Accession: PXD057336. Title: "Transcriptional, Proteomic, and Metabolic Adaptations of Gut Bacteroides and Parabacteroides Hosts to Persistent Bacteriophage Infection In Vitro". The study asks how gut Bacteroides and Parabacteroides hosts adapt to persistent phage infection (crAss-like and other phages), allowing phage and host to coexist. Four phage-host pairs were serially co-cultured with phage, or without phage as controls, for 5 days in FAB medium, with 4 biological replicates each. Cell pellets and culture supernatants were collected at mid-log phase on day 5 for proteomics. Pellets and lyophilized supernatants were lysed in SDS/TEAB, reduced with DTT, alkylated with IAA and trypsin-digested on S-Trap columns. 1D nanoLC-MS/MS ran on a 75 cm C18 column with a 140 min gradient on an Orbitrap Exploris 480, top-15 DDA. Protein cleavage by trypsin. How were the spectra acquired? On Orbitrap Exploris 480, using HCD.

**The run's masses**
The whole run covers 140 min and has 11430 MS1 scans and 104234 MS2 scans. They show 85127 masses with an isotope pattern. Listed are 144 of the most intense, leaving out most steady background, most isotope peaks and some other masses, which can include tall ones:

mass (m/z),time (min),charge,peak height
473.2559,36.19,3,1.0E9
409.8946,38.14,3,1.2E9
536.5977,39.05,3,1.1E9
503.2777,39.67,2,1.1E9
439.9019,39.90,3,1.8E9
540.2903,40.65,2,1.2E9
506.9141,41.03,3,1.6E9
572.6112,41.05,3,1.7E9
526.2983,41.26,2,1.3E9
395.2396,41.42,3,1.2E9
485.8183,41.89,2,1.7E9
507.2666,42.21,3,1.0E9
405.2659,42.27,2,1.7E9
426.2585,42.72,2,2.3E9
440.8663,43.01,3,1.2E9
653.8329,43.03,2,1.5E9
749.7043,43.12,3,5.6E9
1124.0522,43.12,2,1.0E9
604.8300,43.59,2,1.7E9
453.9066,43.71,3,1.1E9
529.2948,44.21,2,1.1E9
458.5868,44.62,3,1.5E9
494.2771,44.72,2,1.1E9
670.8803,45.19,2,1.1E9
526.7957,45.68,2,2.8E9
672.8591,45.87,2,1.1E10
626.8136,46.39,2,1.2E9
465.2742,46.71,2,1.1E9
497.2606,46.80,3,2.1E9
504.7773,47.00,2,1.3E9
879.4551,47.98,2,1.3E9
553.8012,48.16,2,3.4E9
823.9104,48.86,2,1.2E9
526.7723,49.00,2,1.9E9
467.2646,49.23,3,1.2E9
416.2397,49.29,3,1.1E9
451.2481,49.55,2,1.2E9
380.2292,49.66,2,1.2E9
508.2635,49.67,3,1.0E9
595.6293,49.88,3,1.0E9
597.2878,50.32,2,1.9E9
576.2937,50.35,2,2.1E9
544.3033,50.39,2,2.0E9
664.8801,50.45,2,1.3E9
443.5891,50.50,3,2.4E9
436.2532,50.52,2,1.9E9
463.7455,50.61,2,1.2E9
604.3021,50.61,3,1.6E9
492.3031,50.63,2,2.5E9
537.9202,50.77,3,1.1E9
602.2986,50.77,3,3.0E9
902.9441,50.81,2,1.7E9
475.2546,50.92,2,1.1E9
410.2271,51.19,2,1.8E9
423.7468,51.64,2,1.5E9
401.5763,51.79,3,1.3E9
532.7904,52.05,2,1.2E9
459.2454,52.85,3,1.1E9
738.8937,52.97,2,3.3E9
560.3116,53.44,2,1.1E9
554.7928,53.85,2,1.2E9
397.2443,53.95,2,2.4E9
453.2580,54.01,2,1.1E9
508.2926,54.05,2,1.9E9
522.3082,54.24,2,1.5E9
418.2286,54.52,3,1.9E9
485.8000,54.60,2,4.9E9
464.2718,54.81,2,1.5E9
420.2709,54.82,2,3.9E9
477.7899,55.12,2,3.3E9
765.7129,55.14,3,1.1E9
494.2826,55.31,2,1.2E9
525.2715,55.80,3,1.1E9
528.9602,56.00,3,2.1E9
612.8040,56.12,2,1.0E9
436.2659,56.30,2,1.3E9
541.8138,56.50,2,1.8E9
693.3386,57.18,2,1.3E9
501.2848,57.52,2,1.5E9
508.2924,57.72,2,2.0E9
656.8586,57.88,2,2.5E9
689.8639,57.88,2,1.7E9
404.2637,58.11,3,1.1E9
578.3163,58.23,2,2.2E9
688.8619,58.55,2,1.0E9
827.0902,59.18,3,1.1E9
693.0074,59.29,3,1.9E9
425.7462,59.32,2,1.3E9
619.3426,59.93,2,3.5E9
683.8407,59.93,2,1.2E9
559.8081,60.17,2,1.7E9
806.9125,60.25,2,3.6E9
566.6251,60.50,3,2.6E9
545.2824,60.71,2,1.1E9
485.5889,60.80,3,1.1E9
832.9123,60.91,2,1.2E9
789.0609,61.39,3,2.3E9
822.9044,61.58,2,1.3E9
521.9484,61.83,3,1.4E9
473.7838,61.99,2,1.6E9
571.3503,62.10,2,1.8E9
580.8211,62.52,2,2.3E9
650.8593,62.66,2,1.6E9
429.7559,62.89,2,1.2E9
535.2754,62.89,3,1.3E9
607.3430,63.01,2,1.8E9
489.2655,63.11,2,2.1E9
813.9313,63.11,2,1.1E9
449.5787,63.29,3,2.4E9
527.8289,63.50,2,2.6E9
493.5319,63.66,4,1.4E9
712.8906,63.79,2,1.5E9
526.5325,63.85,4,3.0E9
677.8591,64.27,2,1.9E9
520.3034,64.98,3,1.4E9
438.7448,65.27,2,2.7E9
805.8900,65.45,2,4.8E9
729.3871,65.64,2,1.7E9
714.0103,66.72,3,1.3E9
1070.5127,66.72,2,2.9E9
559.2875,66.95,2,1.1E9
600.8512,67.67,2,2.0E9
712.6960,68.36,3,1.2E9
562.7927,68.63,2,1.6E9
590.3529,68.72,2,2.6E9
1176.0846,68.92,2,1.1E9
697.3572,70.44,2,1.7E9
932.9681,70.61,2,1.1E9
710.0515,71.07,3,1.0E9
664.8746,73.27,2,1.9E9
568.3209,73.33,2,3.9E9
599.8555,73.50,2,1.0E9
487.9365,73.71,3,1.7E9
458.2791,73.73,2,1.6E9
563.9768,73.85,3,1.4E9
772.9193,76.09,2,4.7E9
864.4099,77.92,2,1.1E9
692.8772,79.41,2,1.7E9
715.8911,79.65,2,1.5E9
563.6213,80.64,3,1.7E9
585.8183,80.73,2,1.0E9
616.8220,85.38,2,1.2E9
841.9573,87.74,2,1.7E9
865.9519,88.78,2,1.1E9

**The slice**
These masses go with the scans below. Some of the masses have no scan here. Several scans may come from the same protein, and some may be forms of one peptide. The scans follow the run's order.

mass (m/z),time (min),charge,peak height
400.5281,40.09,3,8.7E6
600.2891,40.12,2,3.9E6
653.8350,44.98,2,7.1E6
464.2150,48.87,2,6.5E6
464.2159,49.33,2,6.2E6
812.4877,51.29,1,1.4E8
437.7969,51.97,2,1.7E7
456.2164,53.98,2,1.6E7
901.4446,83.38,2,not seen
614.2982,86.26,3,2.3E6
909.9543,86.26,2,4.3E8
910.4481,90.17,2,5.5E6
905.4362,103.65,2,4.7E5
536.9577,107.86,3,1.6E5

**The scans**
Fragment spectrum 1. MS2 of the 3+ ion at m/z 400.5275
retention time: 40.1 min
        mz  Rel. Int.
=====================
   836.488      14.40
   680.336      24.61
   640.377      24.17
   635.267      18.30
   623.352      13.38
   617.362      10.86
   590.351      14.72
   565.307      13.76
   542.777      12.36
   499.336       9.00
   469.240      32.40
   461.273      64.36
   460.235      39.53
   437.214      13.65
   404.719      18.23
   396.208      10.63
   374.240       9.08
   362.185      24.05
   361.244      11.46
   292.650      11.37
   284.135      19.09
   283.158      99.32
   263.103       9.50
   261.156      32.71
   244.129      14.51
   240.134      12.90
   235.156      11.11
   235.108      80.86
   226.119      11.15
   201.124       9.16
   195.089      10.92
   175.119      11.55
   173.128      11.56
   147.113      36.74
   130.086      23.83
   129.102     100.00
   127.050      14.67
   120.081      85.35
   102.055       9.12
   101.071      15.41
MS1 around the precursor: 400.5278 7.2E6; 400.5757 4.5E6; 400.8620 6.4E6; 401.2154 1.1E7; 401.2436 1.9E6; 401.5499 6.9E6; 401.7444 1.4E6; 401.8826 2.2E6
Best hit: DFEKDFRDK
ID confidence: confident
From: Nucleotidyltransferase (DWX27_10775, A0A412P901, Bacteroides intestinalis)
Matched peaks: 147.113 (y1), 565.307 (y4), 283.158 (y4(2+)), 680.336 (y5), 404.719 (y6(2+)), 469.240 (y7(2+)), 542.777 (y8(2+)), 362.185 (y8(3+)), 263.103 (b2), 635.267 (b5), 129.102 (y1-H2O), 130.086 (y1-NH3), 244.129 (y2-H2O), 396.208 (y6-NH3(2+)), 460.235 (y7-H2O(2+)), 235.108 (a2), 102.055 (Imm-E), 120.081 (Imm-F)
Likely interfering peptide: KLVQGGGVSLNK (3+), giving 261.156 (y2), 374.240 (y3), 461.273 (y4), 617.362 (y6), 640.377 (b7)

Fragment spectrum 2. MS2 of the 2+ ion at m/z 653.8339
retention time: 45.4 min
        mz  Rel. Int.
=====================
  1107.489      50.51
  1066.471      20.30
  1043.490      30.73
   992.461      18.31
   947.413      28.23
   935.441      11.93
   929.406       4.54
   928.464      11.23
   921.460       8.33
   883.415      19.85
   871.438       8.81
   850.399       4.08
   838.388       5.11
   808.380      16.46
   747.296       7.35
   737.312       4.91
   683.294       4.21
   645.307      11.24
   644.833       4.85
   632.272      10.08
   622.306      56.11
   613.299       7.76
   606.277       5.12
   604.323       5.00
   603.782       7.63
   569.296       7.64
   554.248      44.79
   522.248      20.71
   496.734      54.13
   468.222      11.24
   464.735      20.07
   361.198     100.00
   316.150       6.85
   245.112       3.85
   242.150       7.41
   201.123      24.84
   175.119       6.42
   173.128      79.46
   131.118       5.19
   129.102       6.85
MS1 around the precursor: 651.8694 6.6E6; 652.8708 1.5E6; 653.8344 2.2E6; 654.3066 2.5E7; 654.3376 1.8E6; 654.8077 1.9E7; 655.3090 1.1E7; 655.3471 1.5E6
Best hit: IGNTLSDSGTVSR
ID confidence: fairly confident
From: Nucleotidyltransferase (DWX27_10775, A0A412P901, Bacteroides intestinalis)
Matched peaks: 175.119 (y1), 808.380 (y8), 921.460 (y9), 569.296 (b6-NH3), 929.406 (b10-NH3), 644.833 (precursor-H2O(2+))

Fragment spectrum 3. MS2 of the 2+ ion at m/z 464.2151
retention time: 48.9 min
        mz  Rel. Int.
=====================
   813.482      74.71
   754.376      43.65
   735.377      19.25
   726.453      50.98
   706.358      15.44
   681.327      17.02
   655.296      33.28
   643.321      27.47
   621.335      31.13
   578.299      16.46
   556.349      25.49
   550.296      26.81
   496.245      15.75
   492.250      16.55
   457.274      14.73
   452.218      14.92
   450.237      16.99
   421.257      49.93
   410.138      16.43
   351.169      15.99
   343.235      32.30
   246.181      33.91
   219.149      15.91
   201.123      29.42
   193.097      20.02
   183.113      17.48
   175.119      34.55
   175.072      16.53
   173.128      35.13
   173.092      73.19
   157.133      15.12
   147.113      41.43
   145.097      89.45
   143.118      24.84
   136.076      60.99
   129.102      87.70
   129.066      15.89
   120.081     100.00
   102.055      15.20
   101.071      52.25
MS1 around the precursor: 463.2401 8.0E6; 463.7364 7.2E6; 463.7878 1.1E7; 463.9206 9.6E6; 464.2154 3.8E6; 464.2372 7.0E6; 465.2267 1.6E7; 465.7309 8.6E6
Best hit: DSFQVM(ox)GK
ID confidence: confident
From: Nucleotidyltransferase (DWX27_10775, A0A412P901, Bacteroides intestinalis)
Matched peaks: 147.113 (y1), 351.169 (y3), 450.237 (y4), 578.299 (y5), 129.102 (y1-H2O), 175.072 (a2), 101.071 (Imm-Q), 120.081 (Imm-F)
Likely interfering peptide: ISAVVNPVK (2+), giving 201.123 (b2), 246.181 (y2), 343.235 (y3), 457.274 (y4), 556.349 (y5), 726.453 (y7), 813.482 (y8)

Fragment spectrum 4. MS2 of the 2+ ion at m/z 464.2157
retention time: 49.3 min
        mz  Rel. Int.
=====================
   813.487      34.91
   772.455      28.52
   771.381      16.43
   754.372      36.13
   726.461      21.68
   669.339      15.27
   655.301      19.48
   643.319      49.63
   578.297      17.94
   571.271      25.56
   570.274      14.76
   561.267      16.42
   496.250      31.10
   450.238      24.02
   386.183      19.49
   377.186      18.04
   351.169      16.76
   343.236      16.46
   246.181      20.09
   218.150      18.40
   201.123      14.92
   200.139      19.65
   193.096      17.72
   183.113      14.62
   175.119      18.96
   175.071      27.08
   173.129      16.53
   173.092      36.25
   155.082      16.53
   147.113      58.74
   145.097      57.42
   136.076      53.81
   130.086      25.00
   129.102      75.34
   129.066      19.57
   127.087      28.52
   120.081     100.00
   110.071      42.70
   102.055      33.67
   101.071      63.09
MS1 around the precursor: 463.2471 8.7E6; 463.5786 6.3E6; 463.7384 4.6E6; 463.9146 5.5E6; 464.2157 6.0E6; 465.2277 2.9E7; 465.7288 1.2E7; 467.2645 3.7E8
Same precursor as scan 3 and at about the same time. Shared peaks include scan 3's y1, y3, y4 and y5.
Best hit: DSFQVM(ox)GK
ID confidence: confident
From: Nucleotidyltransferase (DWX27_10775, A0A412P901, Bacteroides intestinalis)
Matched peaks: 147.113 (y1), 351.169 (y3), 450.238 (y4), 578.297 (y5), 129.102 (y1-H2O), 130.086 (y1-NH3), 561.267 (y5-NH3), 175.071 (a2), 101.071 (Imm-Q), 120.081 (Imm-F)

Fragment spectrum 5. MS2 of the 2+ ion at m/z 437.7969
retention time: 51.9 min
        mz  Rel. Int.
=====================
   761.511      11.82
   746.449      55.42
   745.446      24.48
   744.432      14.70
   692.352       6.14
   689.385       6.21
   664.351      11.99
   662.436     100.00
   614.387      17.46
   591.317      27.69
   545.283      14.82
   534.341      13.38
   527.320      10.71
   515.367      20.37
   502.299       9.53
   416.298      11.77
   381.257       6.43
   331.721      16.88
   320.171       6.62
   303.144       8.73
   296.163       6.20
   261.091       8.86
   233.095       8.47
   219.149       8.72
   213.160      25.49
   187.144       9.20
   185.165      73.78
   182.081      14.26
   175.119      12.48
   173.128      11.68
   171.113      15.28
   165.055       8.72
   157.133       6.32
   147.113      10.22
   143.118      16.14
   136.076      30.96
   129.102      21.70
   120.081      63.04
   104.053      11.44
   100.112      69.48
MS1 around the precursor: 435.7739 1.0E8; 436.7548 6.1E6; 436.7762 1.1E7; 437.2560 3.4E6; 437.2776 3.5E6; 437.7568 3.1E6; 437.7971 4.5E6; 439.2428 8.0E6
Best hit: LVFVIRK
ID confidence: fairly confident
From: Nucleotidyltransferase (DWX27_10775, A0A412P901, Bacteroides intestinalis)
Matched peaks: 147.113 (y1), 416.298 (y3), 515.367 (y4), 662.436 (y5), 331.721 (y5(2+)), 761.511 (y6), 381.257 (y6(2+)), 213.160 (b2), 129.102 (y1-H2O), 185.165 (a2), 120.081 (Imm-F)

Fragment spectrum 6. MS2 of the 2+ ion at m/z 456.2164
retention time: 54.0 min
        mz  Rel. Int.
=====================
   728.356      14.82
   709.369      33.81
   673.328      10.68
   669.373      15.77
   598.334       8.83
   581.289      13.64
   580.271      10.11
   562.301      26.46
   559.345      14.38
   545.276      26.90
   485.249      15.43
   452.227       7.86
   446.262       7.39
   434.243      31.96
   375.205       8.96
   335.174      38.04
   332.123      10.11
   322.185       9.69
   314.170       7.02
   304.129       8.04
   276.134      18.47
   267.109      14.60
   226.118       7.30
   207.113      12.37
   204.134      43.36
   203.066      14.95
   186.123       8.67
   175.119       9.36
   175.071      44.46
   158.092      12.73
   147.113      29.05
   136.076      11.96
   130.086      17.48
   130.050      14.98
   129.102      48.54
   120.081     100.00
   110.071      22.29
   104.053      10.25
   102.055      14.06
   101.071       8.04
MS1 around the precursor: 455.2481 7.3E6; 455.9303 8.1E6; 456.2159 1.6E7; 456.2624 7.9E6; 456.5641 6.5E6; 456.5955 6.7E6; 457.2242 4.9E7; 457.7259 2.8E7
Against scan 3, the neutral mass is about 16.00 Da lighter. The peaks in common include that scan's y1. Moved by the same mass: scan 3's y3 to 335.174, y4 to 434.243, y5 to 562.301.
Best hit: DSFQVMGK
ID confidence: confident
From: Nucleotidyltransferase (DWX27_10775, A0A412P901, Bacteroides intestinalis)
Matched peaks: 147.113 (y1), 204.134 (y2), 335.174 (y3), 434.243 (y4), 562.301 (y5), 709.369 (y6), 203.066 (b2), 129.102 (y1-H2O), 130.086 (y1-NH3), 186.123 (y2-H2O), 545.276 (y5-NH3), 332.123 (b3-H2O), 175.071 (a2), 276.134 (internal FQ), 375.205 (internal FQV), 101.071 (Imm-Q), 104.053 (Imm-M), 120.081 (Imm-F)

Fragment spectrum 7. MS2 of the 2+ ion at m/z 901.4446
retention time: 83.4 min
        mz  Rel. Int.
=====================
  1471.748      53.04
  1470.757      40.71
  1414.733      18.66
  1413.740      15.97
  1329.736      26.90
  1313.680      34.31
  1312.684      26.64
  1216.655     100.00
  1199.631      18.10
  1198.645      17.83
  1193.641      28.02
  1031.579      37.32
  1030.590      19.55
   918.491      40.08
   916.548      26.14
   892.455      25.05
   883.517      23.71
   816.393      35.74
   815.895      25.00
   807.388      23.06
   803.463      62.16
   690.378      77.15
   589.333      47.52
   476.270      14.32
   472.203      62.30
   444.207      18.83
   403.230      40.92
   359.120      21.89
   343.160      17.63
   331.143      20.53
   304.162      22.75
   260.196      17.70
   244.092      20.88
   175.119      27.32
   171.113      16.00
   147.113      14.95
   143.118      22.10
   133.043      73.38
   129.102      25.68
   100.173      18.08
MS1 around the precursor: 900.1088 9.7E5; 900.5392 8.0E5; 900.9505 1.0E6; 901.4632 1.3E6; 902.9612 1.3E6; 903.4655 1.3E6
Best hit: GIC(cam)GTDAN(-nh3)NLLTSVVER
ID confidence: doubtful
Competing matches: GLC(cam)GTDAN(-nh3)NLLTSVVER, doubtful
Leucine and isoleucine cannot be told apart here.
From: Nucleotidyltransferase (DWX27_10775, A0A412P901, Bacteroides intestinalis), if the peptide is right
Matched peaks, taking the likeliest candidate: 175.119 (y1), 304.162 (y2), 403.230 (y3), 589.333 (y5), 690.378 (y6), 803.463 (y7), 916.548 (y8), 1030.590 (y9), 1198.645 (y11), 1313.680 (y12), 1414.733 (y13), 1471.748 (y14), 816.393 (y15(2+)), 171.113 (b2), 331.143 (b3), 807.388 (y15-H2O(2+)), 143.118 (a2), 133.043 (Imm-C(cam))

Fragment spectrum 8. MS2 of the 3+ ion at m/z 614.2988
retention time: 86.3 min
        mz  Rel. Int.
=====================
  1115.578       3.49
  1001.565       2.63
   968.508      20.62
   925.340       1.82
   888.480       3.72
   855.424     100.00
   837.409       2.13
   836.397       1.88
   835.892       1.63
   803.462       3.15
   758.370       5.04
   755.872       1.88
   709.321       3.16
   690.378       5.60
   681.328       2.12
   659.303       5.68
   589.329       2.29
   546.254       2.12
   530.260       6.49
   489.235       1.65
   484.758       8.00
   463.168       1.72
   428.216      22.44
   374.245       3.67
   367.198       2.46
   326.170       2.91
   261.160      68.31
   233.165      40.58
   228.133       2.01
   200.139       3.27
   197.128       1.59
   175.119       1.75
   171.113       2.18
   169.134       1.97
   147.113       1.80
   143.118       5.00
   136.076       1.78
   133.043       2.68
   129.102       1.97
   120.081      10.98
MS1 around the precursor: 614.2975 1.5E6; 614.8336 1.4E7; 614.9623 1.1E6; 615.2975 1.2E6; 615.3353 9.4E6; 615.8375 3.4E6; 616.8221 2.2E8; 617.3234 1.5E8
Best hit: GIC(cam)GTDANNLLTSVVER with a sodium ion in place of a proton (+21.982 Da); the site is not settled
ID confidence: doubtful
Competing matches: GLC(cam)GTDANNLLTSVVER with a sodium ion in place of a proton (+21.982 Da) (unlocalised), doubtful
Leucine and isoleucine cannot be told apart here.
From: Nucleotidyltransferase (DWX27_10775, A0A412P901, Bacteroides intestinalis), if the peptide is right
Matched peaks, taking the likeliest candidate: 175.119 (y1), 589.329 (y5), 690.378 (y6), 803.462 (y7), 755.872 (y14(2+)), 835.892 (y15(2+)), 171.113 (b2), 925.340 (b9), 143.118 (a2), 133.043 (Imm-C(cam)), 836.397 (y15(2+)+i)

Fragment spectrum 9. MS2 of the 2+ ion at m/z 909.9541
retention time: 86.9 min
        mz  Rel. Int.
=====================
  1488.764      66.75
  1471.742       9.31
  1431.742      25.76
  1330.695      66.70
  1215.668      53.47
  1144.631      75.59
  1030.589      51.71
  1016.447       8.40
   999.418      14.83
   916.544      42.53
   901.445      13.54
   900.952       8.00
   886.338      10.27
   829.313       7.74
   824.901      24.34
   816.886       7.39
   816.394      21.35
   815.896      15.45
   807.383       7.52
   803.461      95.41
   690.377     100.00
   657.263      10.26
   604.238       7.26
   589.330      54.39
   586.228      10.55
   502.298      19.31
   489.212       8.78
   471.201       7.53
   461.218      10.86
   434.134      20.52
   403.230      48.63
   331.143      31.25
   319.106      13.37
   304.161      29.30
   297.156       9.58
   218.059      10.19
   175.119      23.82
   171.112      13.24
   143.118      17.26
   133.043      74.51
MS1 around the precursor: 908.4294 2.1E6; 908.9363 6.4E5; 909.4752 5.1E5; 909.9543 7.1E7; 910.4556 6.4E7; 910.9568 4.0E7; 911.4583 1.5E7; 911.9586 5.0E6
Best hit: GLC(cam)GTDANNLLTSVVER
ID confidence: leaning
Competing matches: GIC(cam)GTDANNLLTSVVER, doubtful
Leucine and isoleucine cannot be told apart here.
From: Nucleotidyltransferase (DWX27_10775, A0A412P901, Bacteroides intestinalis)
Matched peaks, taking the likeliest candidate: 175.119 (y1), 304.161 (y2), 403.230 (y3), 502.298 (y4), 589.330 (y5), 690.377 (y6), 803.461 (y7), 916.544 (y8), 1030.589 (y9), 1144.631 (y10), 1215.668 (y11), 1330.695 (y12), 1431.742 (y13), 1488.764 (y14), 824.901 (y15(2+)), 171.112 (b2), 331.143 (b3), 489.212 (b5), 604.238 (b6), 1016.447 (b10), 1471.742 (y14-NH3), 815.896 (y15-H2O(2+)), 816.394 (y15-NH3(2+)), 471.201 (b5-H2O), 586.228 (b6-H2O), 657.263 (b7-H2O), 886.338 (b9-NH3), 999.418 (b10-NH3), 143.118 (a2), 461.218 (a5), 900.952 (precursor-H2O(2+)), 901.445 (precursor-NH3(2+)), 218.059 (internal C(cam)G), 319.106 (internal C(cam)GT), 434.134 (internal C(cam)GTD), 133.043 (Imm-C(cam))

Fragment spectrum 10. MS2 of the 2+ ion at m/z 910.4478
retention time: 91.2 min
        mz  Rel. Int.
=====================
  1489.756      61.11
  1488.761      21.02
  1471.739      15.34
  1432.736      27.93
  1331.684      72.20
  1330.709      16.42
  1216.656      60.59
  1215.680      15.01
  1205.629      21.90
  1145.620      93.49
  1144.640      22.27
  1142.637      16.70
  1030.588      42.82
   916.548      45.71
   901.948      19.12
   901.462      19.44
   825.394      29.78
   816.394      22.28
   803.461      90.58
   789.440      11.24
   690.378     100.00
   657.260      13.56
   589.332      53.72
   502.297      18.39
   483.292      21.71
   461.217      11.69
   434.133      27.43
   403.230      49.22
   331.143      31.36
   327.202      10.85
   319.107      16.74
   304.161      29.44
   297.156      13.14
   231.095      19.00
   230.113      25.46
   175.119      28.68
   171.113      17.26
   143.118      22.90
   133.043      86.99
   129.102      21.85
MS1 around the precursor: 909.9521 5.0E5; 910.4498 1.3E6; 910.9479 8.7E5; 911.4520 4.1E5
Best hit: GIC(cam)GTDAN(deam)NLLTSVVER
ID confidence: tentative
Competing matches: GLC(cam)GTDAN(deam)NLLTSVVER, tentative
Leucine and isoleucine cannot be told apart here.
From: Nucleotidyltransferase (DWX27_10775, A0A412P901, Bacteroides intestinalis)
Matched peaks, taking the likeliest candidate: 175.119 (y1), 304.161 (y2), 403.230 (y3), 502.297 (y4), 589.332 (y5), 690.378 (y6), 803.461 (y7), 916.548 (y8), 1030.588 (y9), 1145.620 (y10), 1216.656 (y11), 1331.684 (y12), 1432.736 (y13), 1489.756 (y14), 825.394 (y15(2+)), 171.113 (b2), 331.143 (b3), 1471.739 (y14-H2O), 816.394 (y15-H2O(2+)), 657.260 (b7-H2O), 143.118 (a2), 319.107 (internal C(cam)GT), 434.133 (internal C(cam)GTD), 133.043 (Imm-C(cam))

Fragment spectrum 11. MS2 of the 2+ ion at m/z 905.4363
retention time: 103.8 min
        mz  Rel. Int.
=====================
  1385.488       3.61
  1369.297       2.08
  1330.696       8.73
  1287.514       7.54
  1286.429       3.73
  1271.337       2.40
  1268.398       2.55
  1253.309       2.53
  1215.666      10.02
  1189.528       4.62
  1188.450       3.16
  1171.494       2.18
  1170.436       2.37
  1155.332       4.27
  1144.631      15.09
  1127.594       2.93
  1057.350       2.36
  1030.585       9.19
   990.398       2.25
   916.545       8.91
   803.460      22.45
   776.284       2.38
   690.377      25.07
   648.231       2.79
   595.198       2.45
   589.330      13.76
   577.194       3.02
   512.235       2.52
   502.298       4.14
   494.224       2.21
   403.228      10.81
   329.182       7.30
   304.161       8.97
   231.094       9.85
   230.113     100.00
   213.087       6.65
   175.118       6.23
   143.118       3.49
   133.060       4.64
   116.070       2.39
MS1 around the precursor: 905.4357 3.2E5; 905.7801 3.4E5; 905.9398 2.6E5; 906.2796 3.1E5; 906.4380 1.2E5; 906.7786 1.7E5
Best hit: GIC(triox)GTDANNLLTSVVER
ID confidence: tentative
Competing matches: GLC(triox)GTDANNLLTSVVER, tentative
Leucine and isoleucine cannot be told apart here.
From: Nucleotidyltransferase (DWX27_10775, A0A412P901, Bacteroides intestinalis)
Matched peaks, taking the likeliest candidate: 175.118 (y1), 304.161 (y2), 403.228 (y3), 502.298 (y4), 589.330 (y5), 690.377 (y6), 803.460 (y7), 916.545 (y8), 1030.585 (y9), 1144.631 (y10), 1215.666 (y11), 1330.696 (y12), 595.198 (b6), 1127.594 (y10-NH3), 577.194 (b6-H2O), 648.231 (b7-H2O), 143.118 (a2)

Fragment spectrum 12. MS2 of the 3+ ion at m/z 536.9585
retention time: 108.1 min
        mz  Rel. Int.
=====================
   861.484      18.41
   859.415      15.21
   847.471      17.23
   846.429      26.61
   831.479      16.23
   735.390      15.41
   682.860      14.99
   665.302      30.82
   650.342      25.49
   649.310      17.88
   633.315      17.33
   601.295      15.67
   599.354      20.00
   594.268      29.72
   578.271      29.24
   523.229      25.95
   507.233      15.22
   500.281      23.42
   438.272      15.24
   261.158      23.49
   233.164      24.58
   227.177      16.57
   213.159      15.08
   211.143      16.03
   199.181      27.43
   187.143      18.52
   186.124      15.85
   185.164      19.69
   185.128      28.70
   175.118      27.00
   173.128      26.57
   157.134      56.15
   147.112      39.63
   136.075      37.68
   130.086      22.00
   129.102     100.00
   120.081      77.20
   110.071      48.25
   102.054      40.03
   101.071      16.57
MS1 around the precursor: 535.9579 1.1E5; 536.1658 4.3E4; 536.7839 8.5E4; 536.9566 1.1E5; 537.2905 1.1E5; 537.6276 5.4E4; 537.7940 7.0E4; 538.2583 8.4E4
Best hit: MKPTLFLLAAGM(ox)GSR
ID confidence: leaning
Competing matches: M(ox)KPTLFLLAAGMGSR, doubtful
Localization is not certain.
From: Nucleotidyltransferase (DWX27_10775, A0A412P901, Bacteroides intestinalis)
Matched peaks, taking the likeliest candidate: 175.118 (y1), 523.229 (y5), 594.268 (y6), 665.302 (y7), 831.479 (b7), 120.081 (Imm-F)

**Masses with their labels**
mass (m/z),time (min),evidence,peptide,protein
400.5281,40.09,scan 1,DFEKDFRDK,Nucleotidyltransferase (A0A412P901)
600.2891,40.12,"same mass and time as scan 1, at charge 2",DFEKDFRDK,Nucleotidyltransferase (A0A412P901)
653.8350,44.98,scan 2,IGNTLSDSGTVSR,Nucleotidyltransferase (A0A412P901)
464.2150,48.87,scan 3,DSFQVM(ox)GK,Nucleotidyltransferase (A0A412P901)
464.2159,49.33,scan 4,DSFQVM(ox)GK,Nucleotidyltransferase (A0A412P901)
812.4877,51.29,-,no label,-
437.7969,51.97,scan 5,LVFVIRK,Nucleotidyltransferase (A0A412P901)
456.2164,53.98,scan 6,DSFQVMGK,Nucleotidyltransferase (A0A412P901)
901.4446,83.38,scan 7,GIC(cam)GTDAN(-nh3)NLLTSVVER (only a guess),"Nucleotidyltransferase (A0A412P901), if the peptide is right"
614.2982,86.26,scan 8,GIC(cam)GTDANNLLTSVVER with a sodium ion in place of a proton (+21.982 Da) (unlocalised) (only a guess),"Nucleotidyltransferase (A0A412P901), if the peptide is right"
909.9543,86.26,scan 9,GLC(cam)GTDANNLLTSVVER (I or L uncertain),Nucleotidyltransferase (A0A412P901)
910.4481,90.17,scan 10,GIC(cam)GTDAN(deam)NLLTSVVER (I or L uncertain),Nucleotidyltransferase (A0A412P901)
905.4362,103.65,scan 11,GIC(triox)GTDANNLLTSVVER (I or L uncertain),Nucleotidyltransferase (A0A412P901)
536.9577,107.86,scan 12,MKPTLFLLAAGM(ox)GSR (site uncertain),Nucleotidyltransferase (A0A412P901)

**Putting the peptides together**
- Scans 1, 2, 3, 4, 5, 6, 9, 10, 11 and 12: 7 peptides of Nucleotidyltransferase (DWX27_10775, A0A412P901, Bacteroides intestinalis). These scans cover residues 1-15, 48-63, 127-134 and 154-183 of its 303 residues. Scans 7 and 8 may belong here too.